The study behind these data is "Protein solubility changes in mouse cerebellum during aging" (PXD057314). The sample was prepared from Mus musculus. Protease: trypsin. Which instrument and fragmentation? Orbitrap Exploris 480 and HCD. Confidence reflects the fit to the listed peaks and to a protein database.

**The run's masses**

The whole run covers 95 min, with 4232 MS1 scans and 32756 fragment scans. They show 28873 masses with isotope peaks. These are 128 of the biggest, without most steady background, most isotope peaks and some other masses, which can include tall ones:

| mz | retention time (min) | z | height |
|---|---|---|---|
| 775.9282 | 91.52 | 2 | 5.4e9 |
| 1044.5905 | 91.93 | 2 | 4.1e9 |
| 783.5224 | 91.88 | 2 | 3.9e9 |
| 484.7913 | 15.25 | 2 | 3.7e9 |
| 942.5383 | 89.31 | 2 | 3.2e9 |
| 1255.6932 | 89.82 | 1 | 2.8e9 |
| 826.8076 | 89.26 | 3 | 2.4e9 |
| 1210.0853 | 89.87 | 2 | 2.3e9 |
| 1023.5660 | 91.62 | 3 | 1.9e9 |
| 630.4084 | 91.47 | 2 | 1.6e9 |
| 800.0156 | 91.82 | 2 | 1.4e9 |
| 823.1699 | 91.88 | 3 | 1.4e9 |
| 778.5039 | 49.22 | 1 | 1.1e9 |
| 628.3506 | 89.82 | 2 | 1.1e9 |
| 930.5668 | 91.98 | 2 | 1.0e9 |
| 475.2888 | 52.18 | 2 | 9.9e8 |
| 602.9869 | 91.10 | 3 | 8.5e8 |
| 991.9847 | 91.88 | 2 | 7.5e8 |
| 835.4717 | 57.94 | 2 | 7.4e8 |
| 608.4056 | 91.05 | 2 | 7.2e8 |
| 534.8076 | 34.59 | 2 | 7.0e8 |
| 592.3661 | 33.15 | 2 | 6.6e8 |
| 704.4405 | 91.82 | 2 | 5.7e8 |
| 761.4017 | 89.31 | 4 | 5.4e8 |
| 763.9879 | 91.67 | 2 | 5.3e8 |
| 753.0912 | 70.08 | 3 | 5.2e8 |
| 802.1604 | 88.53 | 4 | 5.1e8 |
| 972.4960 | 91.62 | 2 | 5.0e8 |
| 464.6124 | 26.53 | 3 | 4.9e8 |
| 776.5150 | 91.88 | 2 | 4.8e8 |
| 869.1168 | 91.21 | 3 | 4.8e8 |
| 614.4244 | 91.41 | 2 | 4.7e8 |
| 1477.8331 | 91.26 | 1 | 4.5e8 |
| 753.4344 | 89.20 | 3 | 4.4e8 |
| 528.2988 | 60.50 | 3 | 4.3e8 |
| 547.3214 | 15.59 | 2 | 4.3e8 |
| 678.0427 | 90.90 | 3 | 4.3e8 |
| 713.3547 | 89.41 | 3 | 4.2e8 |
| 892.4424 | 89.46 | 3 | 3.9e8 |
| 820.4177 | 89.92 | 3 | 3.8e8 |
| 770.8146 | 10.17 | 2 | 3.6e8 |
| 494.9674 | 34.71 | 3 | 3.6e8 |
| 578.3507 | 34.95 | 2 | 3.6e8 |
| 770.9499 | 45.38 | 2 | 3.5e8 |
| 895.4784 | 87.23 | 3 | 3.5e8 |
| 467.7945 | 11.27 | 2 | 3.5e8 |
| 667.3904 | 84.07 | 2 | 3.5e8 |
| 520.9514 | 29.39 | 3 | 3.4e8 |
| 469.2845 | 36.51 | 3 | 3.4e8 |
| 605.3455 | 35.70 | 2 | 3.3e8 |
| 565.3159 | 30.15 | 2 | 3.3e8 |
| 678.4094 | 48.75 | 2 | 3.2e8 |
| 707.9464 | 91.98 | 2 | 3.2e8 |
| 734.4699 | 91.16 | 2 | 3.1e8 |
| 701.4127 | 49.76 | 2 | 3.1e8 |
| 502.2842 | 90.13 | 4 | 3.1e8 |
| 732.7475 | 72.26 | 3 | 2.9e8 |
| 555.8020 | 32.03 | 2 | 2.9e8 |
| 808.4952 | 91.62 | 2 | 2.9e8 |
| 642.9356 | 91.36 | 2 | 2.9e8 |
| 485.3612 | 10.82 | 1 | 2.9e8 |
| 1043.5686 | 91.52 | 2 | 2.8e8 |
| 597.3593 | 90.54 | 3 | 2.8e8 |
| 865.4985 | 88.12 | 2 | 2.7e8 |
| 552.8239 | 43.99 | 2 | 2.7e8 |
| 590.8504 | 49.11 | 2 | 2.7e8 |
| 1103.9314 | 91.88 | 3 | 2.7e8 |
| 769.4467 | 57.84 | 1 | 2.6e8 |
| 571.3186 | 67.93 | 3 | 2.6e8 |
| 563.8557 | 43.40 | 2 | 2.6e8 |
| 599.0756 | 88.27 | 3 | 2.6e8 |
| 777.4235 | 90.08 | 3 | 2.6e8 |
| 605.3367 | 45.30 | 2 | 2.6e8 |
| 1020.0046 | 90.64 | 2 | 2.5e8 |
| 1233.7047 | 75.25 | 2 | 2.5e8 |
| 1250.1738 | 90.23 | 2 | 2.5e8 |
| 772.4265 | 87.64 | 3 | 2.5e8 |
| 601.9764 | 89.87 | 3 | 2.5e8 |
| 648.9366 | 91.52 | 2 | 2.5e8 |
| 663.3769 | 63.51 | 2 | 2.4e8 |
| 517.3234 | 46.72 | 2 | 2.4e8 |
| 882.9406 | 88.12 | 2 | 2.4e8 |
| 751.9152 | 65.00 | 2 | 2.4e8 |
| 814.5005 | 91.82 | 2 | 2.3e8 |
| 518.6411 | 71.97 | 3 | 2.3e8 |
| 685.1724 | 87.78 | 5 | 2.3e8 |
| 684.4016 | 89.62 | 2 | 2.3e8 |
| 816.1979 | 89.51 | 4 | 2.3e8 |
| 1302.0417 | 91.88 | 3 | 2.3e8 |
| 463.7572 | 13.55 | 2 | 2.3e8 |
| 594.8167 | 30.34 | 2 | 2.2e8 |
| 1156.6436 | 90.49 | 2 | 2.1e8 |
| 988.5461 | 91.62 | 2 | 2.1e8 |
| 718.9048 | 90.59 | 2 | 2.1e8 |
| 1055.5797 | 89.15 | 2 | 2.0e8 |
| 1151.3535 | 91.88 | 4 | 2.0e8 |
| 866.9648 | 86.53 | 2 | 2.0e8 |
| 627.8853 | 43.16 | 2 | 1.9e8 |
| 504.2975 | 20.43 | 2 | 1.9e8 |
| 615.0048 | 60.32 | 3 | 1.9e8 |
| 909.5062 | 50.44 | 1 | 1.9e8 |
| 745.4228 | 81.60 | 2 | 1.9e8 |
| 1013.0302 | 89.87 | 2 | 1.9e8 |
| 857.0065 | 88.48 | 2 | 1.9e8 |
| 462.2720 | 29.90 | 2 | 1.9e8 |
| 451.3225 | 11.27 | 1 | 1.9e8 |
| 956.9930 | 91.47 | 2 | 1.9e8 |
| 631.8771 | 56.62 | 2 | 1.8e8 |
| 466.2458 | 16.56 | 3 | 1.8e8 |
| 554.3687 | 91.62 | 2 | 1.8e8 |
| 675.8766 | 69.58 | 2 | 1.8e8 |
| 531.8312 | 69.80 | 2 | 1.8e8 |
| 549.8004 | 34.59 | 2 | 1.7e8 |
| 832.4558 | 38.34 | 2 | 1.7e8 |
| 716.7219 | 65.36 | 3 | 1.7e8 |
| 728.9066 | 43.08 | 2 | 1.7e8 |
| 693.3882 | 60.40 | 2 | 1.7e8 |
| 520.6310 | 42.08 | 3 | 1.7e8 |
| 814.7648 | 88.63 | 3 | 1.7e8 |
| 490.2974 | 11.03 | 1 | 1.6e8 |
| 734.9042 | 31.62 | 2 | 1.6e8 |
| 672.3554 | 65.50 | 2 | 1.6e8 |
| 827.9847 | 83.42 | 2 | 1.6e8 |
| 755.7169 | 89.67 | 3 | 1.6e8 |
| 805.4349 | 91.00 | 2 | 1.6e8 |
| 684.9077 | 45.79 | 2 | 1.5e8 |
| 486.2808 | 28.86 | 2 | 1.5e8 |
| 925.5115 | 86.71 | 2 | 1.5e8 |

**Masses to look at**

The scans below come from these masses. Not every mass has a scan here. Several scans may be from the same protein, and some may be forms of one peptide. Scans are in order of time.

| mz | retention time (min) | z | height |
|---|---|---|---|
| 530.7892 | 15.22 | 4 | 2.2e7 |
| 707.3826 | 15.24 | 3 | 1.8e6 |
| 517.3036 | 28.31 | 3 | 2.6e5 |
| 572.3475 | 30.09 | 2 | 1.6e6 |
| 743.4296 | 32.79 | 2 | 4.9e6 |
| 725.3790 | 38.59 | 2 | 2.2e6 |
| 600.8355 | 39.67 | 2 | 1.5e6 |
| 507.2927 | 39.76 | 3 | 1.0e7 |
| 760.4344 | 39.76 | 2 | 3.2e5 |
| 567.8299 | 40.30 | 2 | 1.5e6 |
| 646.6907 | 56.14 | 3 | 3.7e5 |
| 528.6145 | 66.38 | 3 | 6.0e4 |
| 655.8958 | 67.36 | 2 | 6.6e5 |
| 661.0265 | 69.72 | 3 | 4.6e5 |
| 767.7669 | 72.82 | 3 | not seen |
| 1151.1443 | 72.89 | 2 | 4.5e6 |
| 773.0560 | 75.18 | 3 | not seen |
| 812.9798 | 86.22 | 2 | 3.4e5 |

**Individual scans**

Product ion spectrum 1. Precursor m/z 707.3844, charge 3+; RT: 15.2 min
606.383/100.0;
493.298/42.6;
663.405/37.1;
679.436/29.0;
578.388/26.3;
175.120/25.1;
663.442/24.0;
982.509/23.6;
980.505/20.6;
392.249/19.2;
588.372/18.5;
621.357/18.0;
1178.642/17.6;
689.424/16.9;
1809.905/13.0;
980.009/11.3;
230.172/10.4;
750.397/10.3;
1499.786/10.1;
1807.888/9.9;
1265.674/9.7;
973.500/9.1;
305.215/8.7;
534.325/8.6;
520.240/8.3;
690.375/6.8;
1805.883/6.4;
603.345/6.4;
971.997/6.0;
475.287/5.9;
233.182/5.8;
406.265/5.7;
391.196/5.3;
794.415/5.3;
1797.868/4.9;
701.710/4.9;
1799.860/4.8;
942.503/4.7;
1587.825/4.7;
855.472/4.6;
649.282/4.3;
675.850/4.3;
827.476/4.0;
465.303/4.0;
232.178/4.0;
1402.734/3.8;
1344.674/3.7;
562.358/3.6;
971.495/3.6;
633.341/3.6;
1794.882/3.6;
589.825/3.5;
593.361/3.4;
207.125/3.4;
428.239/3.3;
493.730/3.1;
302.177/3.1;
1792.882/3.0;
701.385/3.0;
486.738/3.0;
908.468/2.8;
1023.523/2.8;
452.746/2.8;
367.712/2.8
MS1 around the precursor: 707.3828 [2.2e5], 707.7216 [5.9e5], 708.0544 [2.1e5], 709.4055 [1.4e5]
Candidates:
1. (tmtpro)-TQSPHSPK(tmtpro)EESER: very strong
Protein: Rho GTPase-activating protein 21 (Arhgap21, Q6DFV3)
Labelled peaks: y1 175.120; y3 391.196; y4 520.240; y5 649.282; y7 1178.642; y7(2+) 589.825; y8 1265.674; y8(2+) 633.341; y9 1402.734; y10 1499.786; y10(2+) 750.397; b1 406.265; b2 534.325; b3 621.357; b5 855.472; b5(2+) 428.239; b6 942.503; b3-H2O 603.345; a3 593.361; a5 827.476; precursor-H2O(3+) 701.385; precursor-NH3(3+) 701.710; intact tag 305.215

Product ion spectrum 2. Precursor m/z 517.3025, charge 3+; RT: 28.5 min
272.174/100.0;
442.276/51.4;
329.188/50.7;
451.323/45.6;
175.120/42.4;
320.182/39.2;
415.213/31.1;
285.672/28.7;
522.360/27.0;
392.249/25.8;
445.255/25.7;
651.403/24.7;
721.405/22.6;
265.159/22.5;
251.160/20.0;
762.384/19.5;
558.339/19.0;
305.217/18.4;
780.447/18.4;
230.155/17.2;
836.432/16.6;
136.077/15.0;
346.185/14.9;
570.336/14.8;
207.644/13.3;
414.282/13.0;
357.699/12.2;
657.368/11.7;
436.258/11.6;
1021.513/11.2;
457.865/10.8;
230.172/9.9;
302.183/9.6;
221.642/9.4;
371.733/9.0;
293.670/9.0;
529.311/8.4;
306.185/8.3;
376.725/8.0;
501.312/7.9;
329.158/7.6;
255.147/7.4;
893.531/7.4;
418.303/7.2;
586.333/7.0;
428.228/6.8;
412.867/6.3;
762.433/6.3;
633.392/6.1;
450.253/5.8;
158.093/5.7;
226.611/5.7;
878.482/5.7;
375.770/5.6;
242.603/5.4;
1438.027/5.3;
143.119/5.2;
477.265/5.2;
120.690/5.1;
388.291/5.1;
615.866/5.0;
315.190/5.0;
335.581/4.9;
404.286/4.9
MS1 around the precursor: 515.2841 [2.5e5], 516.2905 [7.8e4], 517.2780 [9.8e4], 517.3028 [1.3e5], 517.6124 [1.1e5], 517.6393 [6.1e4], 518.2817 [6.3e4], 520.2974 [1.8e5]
Candidates:
1. (tmtpro)-HQSIEEAK(tmtpro): very strong
Protein: Rho-associated protein kinase 1 (Rock1, P70335)
Labelled peaks: y1 451.323; y2 522.360; y3 651.403; y4 780.447; y5 893.531; b1 442.276; b1(2+) 221.642; b2 570.336; b2(2+) 285.672; b3 657.368; b3(2+) 329.188; b5(2+) 450.253; y3-H2O 633.392; y4-H2O 762.433; b3-H2O(2+) 320.182; b4-H2O(2+) 376.725; a1 414.282; intact tag 305.217
Likely interfering peptide: (tmtpro)-SHGQDYLVGNR (3+), giving y1 175.120; y3 346.185; y4 445.255; b2 529.311; y5 558.339; b3 586.333; y6 721.405; y7 836.432; y9 1021.513

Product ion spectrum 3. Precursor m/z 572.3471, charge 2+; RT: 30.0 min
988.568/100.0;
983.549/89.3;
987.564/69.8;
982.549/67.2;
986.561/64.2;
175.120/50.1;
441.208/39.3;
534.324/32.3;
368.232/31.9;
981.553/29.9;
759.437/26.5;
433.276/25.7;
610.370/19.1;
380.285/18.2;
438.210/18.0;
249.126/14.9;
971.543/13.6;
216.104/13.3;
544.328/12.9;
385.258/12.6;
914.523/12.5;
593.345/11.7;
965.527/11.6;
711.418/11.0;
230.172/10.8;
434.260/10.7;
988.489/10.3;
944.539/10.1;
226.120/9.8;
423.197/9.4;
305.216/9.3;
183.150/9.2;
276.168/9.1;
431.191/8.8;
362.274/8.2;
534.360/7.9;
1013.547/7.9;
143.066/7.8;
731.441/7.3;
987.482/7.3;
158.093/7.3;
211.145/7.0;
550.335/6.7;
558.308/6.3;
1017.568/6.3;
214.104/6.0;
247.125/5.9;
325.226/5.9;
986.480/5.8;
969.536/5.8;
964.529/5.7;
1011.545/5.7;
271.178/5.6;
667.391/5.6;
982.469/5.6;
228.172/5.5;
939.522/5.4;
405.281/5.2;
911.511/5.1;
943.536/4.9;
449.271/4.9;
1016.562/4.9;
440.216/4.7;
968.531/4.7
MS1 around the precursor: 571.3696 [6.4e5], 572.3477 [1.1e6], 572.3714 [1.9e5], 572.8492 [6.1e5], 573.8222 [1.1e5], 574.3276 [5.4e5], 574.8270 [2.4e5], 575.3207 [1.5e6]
Candidates:
1. (tmtpro)-QTPQPLR: strong
Protein: Rho GTPase-activating protein 21 (Arhgap21, Q6DFV3)
Labelled peaks: y1 175.120; y3 385.258; y5 610.370; y6 711.418; b1 433.276; b2 534.324; b4 759.437; y1-NH3 158.093; y2-NH3 271.178; y3-NH3 368.232; y5-NH3 593.345; a1 405.281; a4 731.441; intact tag 305.216

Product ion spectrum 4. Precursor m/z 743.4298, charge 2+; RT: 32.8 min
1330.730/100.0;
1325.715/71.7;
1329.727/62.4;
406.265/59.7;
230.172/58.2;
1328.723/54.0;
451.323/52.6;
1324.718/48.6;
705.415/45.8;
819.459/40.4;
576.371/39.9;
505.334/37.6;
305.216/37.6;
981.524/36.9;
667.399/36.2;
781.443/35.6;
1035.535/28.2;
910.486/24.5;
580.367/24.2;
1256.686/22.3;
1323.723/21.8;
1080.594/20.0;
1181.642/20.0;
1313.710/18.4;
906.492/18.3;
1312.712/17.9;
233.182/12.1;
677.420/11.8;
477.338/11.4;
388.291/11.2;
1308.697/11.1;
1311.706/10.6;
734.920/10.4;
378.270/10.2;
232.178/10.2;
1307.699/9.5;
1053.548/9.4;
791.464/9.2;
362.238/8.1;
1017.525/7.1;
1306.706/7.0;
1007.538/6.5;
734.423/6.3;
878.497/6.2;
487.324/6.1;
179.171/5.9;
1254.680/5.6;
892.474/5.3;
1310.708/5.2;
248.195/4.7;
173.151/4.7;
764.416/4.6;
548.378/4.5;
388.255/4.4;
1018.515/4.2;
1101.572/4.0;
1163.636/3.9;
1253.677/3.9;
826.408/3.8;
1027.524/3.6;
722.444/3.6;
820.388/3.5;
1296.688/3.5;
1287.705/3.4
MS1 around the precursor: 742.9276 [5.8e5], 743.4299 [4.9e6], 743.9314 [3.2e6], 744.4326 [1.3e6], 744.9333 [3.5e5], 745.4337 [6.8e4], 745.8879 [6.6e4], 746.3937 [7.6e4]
Candidates:
1. (tmtpro)-TVAENSEK(tmtpro): very strong
Protein: Rho GTPase-activating protein 21 (Arhgap21, Q6DFV3)
Labelled peaks: y1 451.323; y2 580.367; y3 667.399; y4 781.443; y5 910.486; y6 981.524; y7 1080.594; b1 406.265; b2 505.334; b3 576.371; b4 705.415; b5 819.459; b6 906.492; b7 1035.535; y4-NH3 764.416; y5-H2O 892.474; b2-H2O 487.324; b7-H2O 1017.525; b7-NH3 1018.515; a1 378.270; a2 477.338; a3 548.378; a4 677.420; a5 791.464; a6 878.497; a7 1007.538; precursor-H2O(2+) 734.423; precursor-NH3(2+) 734.920; intact tag 305.216

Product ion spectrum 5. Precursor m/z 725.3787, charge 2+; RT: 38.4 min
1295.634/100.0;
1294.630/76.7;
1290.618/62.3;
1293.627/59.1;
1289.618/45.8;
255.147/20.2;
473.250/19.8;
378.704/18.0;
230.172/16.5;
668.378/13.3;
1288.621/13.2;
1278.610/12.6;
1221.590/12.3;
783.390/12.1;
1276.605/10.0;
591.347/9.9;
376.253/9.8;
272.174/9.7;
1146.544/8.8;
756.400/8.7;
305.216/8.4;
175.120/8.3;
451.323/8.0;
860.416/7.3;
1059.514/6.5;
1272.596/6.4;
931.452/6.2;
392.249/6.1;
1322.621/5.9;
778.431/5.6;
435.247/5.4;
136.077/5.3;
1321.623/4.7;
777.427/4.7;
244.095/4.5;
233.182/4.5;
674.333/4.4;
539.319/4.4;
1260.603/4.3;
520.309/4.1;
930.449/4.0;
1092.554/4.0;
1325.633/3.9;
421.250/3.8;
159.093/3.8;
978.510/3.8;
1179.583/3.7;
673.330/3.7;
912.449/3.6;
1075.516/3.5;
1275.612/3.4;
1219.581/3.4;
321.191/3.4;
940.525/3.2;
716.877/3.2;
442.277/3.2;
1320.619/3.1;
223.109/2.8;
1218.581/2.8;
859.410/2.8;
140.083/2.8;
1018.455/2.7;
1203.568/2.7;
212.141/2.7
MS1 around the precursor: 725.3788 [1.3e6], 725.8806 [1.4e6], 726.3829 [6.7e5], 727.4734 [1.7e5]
Candidates:
1. (tmtpro)-SQAWAEGGSPR: strong
Protein: Junction-mediating and -regulatory protein (Jmy, Q9QXM1)
Labelled peaks: y1 175.120; y2 272.174; y5 473.250; y7 673.330; y8 859.410; y9 930.449; b1 392.249; b2 520.309; b3 591.347; b4 777.427; y2-NH3 255.147; Imm-W 159.093; intact tag 305.216

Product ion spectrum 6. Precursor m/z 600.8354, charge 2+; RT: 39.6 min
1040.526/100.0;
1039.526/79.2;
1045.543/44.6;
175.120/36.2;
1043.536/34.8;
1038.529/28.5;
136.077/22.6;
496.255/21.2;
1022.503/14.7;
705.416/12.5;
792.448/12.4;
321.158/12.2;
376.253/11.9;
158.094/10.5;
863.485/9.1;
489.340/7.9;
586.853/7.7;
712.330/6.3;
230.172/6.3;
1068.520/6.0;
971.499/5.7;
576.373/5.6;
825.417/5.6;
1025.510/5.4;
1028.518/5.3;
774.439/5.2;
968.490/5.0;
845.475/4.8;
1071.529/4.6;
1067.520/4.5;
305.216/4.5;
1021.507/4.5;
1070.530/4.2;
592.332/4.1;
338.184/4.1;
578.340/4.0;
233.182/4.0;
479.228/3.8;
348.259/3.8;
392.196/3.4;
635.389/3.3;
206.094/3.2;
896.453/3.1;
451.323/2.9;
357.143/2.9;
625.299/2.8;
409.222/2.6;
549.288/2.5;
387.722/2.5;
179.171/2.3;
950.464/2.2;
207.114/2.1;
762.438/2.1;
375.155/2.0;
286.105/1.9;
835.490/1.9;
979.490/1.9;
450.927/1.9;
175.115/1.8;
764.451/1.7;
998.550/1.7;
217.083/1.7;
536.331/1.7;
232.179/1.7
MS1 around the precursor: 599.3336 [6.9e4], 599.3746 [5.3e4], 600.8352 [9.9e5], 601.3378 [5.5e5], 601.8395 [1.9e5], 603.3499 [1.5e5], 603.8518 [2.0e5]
Candidates:
1. (tmtpro)-ALSESAYR: moderate
Labelled peaks: y1 175.120; y2 338.184; y3 409.222; y4 496.255; y5 625.299; y6 712.330; y7 825.417; b1 376.253; b2 489.340; b3 576.373; b4 705.416; b5 792.448; b6 863.485; y1-NH3 158.094; y2-NH3 321.158; y3-NH3 392.196; y4-NH3 479.228; b5-H2O 774.439; b6-H2O 845.475; a1 348.259; a5 764.451; a6 835.490; internal SESA 375.155; Imm-Y 136.077; intact tag 305.216

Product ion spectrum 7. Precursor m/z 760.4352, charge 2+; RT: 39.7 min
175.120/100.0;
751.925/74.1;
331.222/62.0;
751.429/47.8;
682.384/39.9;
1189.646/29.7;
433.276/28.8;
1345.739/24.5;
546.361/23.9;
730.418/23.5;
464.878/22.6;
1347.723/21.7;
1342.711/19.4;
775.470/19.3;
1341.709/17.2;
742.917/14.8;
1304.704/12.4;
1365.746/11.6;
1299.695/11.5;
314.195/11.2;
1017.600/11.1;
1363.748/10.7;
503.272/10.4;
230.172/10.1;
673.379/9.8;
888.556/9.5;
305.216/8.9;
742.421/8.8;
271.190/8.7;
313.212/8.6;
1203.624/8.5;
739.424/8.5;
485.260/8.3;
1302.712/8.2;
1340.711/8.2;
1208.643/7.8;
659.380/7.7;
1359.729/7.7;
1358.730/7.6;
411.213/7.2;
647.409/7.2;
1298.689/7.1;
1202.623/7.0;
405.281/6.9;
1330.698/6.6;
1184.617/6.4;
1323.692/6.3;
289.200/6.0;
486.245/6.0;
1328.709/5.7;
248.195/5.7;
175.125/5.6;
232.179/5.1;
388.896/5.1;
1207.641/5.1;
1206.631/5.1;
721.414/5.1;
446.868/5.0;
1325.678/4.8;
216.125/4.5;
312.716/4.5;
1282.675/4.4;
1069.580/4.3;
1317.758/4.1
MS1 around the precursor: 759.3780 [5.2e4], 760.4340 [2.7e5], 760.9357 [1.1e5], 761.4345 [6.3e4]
Candidates:
1. (tmtpro)-QITQLEGDRR: very strong
Protein: Syntaxin-8 (Stx8, O88983)
Labelled peaks: y1 175.120; y2 331.222; y4 503.272; b1 433.276; b2 546.361; b3 647.409; b4 775.470; b5 888.556; b6 1017.600; b8 1189.646; b9 1345.739; b9(2+) 673.379; y2-H2O 313.212; y2-NH3 314.195; y4-H2O 485.260; y4-NH3 486.245; y9-H2O 1069.580; a1 405.281; a9 1317.758; precursor-H2O(2+) 751.429; precursor-NH3(2+) 751.925; intact tag 305.216

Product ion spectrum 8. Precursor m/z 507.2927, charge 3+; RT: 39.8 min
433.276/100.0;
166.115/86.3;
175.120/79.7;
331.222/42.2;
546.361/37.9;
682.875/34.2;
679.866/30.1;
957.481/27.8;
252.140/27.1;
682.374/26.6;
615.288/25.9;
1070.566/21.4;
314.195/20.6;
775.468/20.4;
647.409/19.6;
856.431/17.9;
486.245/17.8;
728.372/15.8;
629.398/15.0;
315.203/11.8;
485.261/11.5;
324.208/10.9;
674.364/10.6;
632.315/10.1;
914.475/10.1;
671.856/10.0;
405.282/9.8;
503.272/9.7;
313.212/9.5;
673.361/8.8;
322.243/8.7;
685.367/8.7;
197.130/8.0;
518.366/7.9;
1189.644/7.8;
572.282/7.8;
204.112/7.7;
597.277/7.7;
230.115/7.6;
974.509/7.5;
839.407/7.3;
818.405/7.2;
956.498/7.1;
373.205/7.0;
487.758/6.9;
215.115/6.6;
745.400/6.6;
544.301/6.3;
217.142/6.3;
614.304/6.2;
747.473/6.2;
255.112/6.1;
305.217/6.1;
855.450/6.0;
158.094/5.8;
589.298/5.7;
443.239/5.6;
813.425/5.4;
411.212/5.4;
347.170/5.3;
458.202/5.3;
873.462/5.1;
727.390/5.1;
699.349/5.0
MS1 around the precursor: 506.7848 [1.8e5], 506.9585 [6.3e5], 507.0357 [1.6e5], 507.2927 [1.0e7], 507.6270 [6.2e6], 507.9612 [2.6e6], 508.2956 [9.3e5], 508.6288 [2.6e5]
Same neutral mass as scan 7, in a different charge state and at about the same time. Recurring here: that scan's b1, b2, b3, b4, b8, y1, y2 and y4.
Candidates:
1. (tmtpro)-QITQLEGDRR: very strong
Protein: Syntaxin-8 (Stx8, O88983)
Labelled peaks: y1 175.120; y2 331.222; y2(2+) 166.115; y4 503.272; y4(2+) 252.140; y5 632.315; y6 745.400; y6(2+) 373.205; y7 873.462; y8 974.509; y8(2+) 487.758; y9(2+) 544.301; b1 433.276; b2 546.361; b3 647.409; b4 775.468; b8 1189.644; y1-NH3 158.094; y2-H2O 313.212; y2-NH3 314.195; y3-NH3(2+) 215.115; y4-H2O 485.261; y4-NH3 486.245; y5-H2O 614.304; y5-NH3 615.288; y6-H2O 727.390; y6-NH3 728.372; y7-H2O 855.450; y7-NH3 856.431; y8-H2O 956.498; y8-NH3 957.481; y9-NH3 1070.566; b3-H2O 629.398; a1 405.282; a2 518.366; a4 747.473; internal TQ 230.115; internal EGDR 458.202; intact tag 305.217

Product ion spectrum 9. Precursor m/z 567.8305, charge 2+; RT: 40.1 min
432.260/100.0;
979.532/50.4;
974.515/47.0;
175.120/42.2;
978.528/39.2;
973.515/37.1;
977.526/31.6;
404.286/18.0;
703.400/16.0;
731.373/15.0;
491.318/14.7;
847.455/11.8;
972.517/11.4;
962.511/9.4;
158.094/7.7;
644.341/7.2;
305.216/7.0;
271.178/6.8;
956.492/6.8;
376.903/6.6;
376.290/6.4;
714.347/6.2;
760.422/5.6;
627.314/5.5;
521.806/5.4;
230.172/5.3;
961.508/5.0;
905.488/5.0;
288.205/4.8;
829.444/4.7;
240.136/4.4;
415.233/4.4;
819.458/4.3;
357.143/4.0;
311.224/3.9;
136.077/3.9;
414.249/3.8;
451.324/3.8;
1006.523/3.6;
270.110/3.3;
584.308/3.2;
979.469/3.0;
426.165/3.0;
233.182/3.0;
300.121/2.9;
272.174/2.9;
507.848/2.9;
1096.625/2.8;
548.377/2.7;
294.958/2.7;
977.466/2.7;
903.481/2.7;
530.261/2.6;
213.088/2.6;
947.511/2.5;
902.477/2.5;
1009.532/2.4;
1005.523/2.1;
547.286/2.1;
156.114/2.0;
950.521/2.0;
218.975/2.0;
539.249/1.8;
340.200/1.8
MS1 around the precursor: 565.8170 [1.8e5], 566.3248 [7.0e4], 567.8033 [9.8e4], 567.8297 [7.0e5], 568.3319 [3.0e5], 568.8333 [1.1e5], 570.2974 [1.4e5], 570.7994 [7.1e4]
Candidates:
1. (tmtpro)-VSPDGSLR: very strong
Protein: Teneurin-1 (Tenm1, Q9WTS4)
Labelled peaks: y1 175.120; y2 288.205; y4 432.260; y5 547.286; y6 644.341; y7 731.373; b1 404.286; b2 491.318; b4 703.400; b5 760.422; b6 847.455; y1-NH3 158.094; y2-NH3 271.178; y4-H2O 414.249; y4-NH3 415.233; y5-NH3 530.261; y6-NH3 627.314; y7-NH3 714.347; b6-H2O 829.444; a1 376.290; a6 819.458; internal PD 213.088; internal PDG 270.110; internal SPD 300.121; internal SPDG 357.143; intact tag 305.216

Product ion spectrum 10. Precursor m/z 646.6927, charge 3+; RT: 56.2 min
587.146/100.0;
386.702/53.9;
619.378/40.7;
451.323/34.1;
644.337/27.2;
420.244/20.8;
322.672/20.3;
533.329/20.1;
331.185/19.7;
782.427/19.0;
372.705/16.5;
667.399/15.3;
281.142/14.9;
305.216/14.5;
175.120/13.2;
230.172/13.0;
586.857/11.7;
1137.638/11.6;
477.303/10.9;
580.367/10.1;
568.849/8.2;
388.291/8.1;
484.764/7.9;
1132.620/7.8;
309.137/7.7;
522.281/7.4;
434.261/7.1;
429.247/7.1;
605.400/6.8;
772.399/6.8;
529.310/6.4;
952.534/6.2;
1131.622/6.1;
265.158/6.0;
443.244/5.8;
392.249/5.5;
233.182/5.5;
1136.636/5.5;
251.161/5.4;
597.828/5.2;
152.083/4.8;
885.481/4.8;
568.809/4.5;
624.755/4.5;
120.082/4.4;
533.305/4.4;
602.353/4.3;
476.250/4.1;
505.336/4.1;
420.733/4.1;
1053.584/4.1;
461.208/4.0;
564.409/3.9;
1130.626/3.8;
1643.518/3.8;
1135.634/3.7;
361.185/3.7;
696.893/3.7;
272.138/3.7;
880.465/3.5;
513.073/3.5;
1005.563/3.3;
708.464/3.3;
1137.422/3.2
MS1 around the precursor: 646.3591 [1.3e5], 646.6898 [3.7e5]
Candidates:
1. (tmtpro)-SHDQLTGLDSEK(tmtpro): very strong
Protein: Kinesin-like protein KIF1C (Kif1c, O35071)
Labelled peaks: y1 451.323; y2 580.367; y3 667.399; y4 782.427; y6 952.534; y7 1053.584; b1 392.249; b2 529.310; b2(2+) 265.158; b3 644.337; b3(2+) 322.672; b4 772.399; b4(2+) 386.702; b5 885.481; b5(2+) 443.244; b7(2+) 522.281; b6-H2O(2+) 484.764; intact tag 305.216

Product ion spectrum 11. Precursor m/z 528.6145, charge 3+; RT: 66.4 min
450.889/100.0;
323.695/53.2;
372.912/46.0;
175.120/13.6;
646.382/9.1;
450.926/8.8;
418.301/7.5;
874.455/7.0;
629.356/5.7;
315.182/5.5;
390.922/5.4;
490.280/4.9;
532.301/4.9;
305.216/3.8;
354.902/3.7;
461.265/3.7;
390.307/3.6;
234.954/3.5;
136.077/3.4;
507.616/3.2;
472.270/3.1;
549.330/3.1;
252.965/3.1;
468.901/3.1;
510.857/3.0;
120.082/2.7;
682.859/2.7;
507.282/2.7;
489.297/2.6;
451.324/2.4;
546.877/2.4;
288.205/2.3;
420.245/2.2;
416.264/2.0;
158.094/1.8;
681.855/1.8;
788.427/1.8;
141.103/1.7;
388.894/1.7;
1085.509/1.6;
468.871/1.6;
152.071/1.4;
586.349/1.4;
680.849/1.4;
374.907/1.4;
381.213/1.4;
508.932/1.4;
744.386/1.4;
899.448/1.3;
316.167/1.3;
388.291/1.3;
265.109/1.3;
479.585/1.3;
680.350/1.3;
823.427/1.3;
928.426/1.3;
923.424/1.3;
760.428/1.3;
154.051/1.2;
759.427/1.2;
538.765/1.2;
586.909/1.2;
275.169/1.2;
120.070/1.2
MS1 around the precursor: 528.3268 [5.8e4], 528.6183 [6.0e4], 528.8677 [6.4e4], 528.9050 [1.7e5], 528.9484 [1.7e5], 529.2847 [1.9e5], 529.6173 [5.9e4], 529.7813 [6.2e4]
Candidates:
1. (tmtpro)-LM(ox)EEDPAFRR: very strong
Protein: Kinesin-like protein KIF1C (Kif1c, O35071)
Labelled peaks: y1 175.120; y4 549.330; y4(2+) 275.169; y5 646.382; y5(2+) 323.695; y6(2+) 381.213; b1 418.301; b4 823.427; y1-NH3 158.094; y3-NH3 461.265; y4-NH3 532.301; y5-NH3 629.356; y5-NH3(2+) 315.182; y6-NH3 744.386; b4-CH4SO 759.427; b5-CH4SO 874.455; a1 390.307; precursor-CH4SO(3+) 507.282; internal PAF 316.167; internal PAFR 472.270; Imm-F 120.082; intact tag 305.216; precursor-CH4SO(3+) 13C 507.616

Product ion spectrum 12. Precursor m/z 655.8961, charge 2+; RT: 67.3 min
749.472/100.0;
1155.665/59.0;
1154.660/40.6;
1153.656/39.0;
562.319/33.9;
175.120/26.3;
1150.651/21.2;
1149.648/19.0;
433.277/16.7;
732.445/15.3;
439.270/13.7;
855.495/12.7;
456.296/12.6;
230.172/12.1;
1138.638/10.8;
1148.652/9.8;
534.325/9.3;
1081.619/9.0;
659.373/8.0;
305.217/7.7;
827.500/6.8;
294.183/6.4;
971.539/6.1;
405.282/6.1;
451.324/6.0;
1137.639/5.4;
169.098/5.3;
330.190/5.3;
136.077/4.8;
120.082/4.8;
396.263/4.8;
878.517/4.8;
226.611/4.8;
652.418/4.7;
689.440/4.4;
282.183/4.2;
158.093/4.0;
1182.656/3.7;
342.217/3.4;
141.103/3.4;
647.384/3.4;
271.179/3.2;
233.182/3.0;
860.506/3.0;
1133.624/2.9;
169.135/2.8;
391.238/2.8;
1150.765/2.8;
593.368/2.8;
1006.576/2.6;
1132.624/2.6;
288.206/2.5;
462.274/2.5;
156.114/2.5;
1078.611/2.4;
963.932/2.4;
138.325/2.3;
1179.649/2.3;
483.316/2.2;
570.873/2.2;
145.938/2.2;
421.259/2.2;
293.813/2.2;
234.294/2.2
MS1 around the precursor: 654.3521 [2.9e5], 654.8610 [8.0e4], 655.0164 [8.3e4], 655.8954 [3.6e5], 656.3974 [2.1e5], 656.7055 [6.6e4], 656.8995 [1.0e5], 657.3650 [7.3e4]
Candidates:
1. (tmtpro)-QEPPVPALR: very strong
Protein: Protocadherin-16 (Dchs1, E9PVD3)
Labelled peaks: y1 175.120; y2 288.206; y4 456.296; y6 652.418; y7 749.472; y8 878.517; b1 433.277; b2 562.319; b3 659.373; b5 855.495; y1-NH3 158.093; y2-NH3 271.179; y3-NH3 342.217; y4-NH3 439.270; y7-NH3 732.445; y8-H2O 860.506; a1 405.282; a2 534.325; a5 827.500; precursor-NH3(2+) 647.384; internal PA-CO 141.103; internal PA 169.098; internal PAL 282.183; internal PPV 294.183; internal PPVP 391.238; internal PPVPA 462.274; intact tag 305.217

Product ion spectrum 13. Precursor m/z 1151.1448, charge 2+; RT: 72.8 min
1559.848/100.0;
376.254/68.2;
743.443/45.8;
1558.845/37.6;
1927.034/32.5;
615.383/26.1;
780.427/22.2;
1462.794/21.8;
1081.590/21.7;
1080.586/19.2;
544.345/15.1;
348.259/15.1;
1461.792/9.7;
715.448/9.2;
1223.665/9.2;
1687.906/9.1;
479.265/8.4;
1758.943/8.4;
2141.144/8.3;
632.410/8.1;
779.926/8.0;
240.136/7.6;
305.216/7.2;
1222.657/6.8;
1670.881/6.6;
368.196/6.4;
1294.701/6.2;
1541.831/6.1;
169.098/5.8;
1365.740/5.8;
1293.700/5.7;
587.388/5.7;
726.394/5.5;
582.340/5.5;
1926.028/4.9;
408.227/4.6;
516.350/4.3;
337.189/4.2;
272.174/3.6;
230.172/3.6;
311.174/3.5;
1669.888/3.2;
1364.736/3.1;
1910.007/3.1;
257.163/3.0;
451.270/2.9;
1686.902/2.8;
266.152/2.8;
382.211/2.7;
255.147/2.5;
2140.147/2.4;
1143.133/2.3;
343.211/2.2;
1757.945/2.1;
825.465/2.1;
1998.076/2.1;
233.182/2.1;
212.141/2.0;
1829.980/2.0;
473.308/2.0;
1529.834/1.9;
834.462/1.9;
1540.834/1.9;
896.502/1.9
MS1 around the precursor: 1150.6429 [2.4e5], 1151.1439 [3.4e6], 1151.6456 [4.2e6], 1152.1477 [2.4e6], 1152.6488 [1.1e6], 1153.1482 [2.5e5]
Candidates:
1. (tmtpro)-APAAQPPAAAAPSAVGSPAAAPR: very strong
Protein: Coiled-coil-helix-coiled-coil-helix domain-containing protein 2 (Chchd2, Q9D1L0)
Labelled peaks: y2 272.174; y3 343.211; y6 582.340; y8 726.394; y9 825.465; y10 896.502; y12 1080.586; y14 1222.657; y15 1293.700; y16 1364.736; y17 1461.792; y18 1558.845; y18(2+) 779.926; y19 1686.902; y20 1757.945; y22 1926.028; b1 376.254; b2 473.308; b3 544.345; b4 615.383; b5 743.443; y2-NH3 255.147; y18-H2O 1540.834; y18-NH3 1541.831; y19-NH3 1669.888; a1 348.259; a3 516.350; a4 587.388; a5 715.448; internal PA 169.098; internal PAA 240.136; internal PPA 266.152; internal PAAA 311.174; internal PPAA 337.189; internal PAAQ 368.196; internal PAAAA 382.211; internal PPAAA 408.227; internal PPAAAA 479.265; intact tag 305.216; y12 13C 1081.590; y14 13C 1223.665; y15 13C 1294.701

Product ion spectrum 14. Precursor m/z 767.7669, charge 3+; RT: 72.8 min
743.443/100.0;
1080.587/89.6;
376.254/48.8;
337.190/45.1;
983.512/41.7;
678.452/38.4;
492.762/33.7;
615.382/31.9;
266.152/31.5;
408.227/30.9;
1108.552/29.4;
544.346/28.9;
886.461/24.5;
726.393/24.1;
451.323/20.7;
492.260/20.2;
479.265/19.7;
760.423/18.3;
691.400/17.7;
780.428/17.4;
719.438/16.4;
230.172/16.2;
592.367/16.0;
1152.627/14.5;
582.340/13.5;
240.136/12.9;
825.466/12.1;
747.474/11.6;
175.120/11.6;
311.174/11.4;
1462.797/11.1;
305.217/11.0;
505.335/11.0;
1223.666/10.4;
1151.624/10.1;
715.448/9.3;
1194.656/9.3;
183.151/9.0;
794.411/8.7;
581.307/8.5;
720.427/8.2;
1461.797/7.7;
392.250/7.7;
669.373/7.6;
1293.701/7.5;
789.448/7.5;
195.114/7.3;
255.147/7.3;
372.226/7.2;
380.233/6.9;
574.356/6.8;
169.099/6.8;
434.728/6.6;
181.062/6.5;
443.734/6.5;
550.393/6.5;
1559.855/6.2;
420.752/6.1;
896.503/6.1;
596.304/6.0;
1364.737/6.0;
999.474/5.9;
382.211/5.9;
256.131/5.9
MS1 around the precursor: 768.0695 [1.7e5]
The same neutral mass as scan 13, in a different charge state and at about the same time. Shared peaks include scan 13's y6, y8, y9, y10, y12, y15, y16 and y17.
Candidates:
1. (tmtpro)-APAAQPPAAAAPSAVGSPAAAPR: very strong
Protein: Coiled-coil-helix-coiled-coil-helix domain-containing protein 2 (Chchd2, Q9D1L0)
Labelled peaks: y1 175.120; y6 582.340; y7 669.373; y8 726.393; y9 825.466; y10 896.503; y12 1080.587; y13 1151.624; y15 1293.701; y16 1364.737; y17 1461.797; b1 376.254; b3 544.346; b4 615.382; b5 743.443; y2-NH3 255.147; a5 715.448; internal PA 169.099; internal PP 195.114; internal PAA 240.136; internal APS 256.131; internal PPA 266.152; internal PAAA 311.174; internal PPAA 337.190; internal PAAAA 382.211; internal PPAAA 408.227; internal PPAAAA 479.265; intact tag 305.217; y17 13C 1462.797

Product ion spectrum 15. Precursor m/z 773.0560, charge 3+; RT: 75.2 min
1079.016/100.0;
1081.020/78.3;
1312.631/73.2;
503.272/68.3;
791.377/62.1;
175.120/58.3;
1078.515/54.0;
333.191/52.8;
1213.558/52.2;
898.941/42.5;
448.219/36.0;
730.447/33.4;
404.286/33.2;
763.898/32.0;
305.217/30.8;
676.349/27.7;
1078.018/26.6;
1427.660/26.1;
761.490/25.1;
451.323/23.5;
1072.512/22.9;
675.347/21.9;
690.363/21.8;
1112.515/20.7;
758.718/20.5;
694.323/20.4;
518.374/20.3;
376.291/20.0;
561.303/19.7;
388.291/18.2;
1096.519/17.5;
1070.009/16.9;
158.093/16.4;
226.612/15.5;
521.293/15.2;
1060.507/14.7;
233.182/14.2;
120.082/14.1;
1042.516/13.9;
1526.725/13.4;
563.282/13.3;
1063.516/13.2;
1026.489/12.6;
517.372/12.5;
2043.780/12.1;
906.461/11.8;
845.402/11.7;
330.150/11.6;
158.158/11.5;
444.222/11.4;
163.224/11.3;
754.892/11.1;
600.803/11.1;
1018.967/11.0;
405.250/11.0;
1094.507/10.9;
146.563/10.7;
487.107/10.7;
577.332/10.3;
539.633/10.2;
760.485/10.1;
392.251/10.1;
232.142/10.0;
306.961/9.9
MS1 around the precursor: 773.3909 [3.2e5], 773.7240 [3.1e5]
Candidates:
1. (tmtpro)-SENRVDVTSSFPMTETGR: very strong
Protein: Leucine-rich repeats and calponin homology (CH) domain containing 3 (Lrch3, B2RXP1)
Labelled peaks: y1 175.120; y2 232.142; y3 333.191; y5 563.282; y6 694.323; y7 791.377; y10 1112.515; y11 1213.558; y12 1312.631; y13 1427.660; y14 1526.725; y16(2+) 898.941; b1 392.251; b2 521.293; b6(2+) 503.272; b10(2+) 690.363; b11(2+) 763.898; y1-NH3 158.093; y4-H2O 444.222; y10-H2O 1094.507; b11-H2O(2+) 754.892; b17-NH3(2+) 1063.516; internal PMT 330.150; Imm-F 120.082; intact tag 305.217

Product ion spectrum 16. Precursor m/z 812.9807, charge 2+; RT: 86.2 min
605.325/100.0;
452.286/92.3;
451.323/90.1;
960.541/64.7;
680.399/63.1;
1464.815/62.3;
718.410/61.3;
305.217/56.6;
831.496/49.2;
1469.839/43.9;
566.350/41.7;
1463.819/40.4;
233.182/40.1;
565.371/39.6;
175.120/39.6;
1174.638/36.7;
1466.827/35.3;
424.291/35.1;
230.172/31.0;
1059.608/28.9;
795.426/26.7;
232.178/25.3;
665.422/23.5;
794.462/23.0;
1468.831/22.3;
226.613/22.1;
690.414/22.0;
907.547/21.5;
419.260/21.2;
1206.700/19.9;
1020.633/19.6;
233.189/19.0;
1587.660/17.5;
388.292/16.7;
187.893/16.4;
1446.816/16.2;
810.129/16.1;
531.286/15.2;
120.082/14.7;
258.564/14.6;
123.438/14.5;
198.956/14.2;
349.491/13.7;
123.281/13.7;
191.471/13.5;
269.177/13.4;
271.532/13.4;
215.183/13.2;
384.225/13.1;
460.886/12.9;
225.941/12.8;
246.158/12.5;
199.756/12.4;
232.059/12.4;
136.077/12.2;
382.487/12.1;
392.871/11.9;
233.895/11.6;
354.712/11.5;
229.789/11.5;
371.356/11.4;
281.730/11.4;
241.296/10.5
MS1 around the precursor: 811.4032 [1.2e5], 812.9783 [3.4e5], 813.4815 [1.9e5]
Candidates:
1. (tmtpro)-NGEILEVDK(tmtpro): very strong
Protein: Echinoderm microtubule-associated protein-like 5 (Eml5, Q8BQM8)
Labelled peaks: y1 451.323; y2 566.350; y3 665.422; y4 794.462; y5 907.547; y6 1020.633; y8 1206.700; b1 419.260; b3 605.325; b4 718.410; b5 831.496; b6 960.541; b7 1059.608; b8 1174.638; a4 690.414; intact tag 305.217

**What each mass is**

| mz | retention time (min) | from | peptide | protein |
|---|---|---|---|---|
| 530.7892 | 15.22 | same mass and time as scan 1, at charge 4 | (tmtpro)-TQSPHSPK(tmtpro)EESER | Arhgap21 |
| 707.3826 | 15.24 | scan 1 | (tmtpro)-TQSPHSPK(tmtpro)EESER | Arhgap21 |
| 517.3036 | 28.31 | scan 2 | (tmtpro)-HQSIEEAK(tmtpro) | Rock1 |
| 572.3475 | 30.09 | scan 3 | (tmtpro)-QTPQPLR | Arhgap21 |
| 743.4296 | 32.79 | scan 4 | (tmtpro)-TVAENSEK(tmtpro) | Arhgap21 |
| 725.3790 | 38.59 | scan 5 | (tmtpro)-SQAWAEGGSPR | Jmy |
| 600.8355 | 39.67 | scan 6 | (tmtpro)-ALSESAYR (uncertain) | - |
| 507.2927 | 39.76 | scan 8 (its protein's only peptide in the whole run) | (tmtpro)-QITQLEGDRR | Stx8 (rests on one peptide) |
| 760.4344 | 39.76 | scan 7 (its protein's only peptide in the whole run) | (tmtpro)-QITQLEGDRR | Stx8 (rests on one peptide) |
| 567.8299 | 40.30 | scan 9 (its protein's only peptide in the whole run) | (tmtpro)-VSPDGSLR | Tenm1 (rests on one peptide) |
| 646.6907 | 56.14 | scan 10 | (tmtpro)-SHDQLTGLDSEK(tmtpro) | Kif1c |
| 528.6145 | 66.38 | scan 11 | (tmtpro)-LM(ox)EEDPAFRR | Kif1c |
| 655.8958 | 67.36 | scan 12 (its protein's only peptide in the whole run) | (tmtpro)-QEPPVPALR | Dchs1 (rests on one peptide) |
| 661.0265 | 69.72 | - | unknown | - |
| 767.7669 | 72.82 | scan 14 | (tmtpro)-APAAQPPAAAAPSAVGSPAAAPR | Chchd2 |
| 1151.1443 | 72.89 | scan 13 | (tmtpro)-APAAQPPAAAAPSAVGSPAAAPR | Chchd2 |
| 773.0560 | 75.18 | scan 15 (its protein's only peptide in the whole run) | (tmtpro)-SENRVDVTSSFPMTETGR | Lrch3 (rests on one peptide) |
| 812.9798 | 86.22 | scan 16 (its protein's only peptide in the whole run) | (tmtpro)-NGEILEVDK(tmtpro) | Eml5 (rests on one peptide) |

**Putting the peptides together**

- Scans 1, 3 and 4: 3 peptides of Rho GTPase-activating protein 21 (Arhgap21, Q6DFV3). These scans cover residues 740-746, 1088-1100 and 1277-1284 of its 1945 residues.
- Scans 10 and 11: 2 peptides of Kinesin-like protein KIF1C (Kif1c, O35071). These scans cover residues 229-240 and 926-935 of its 1100 residues.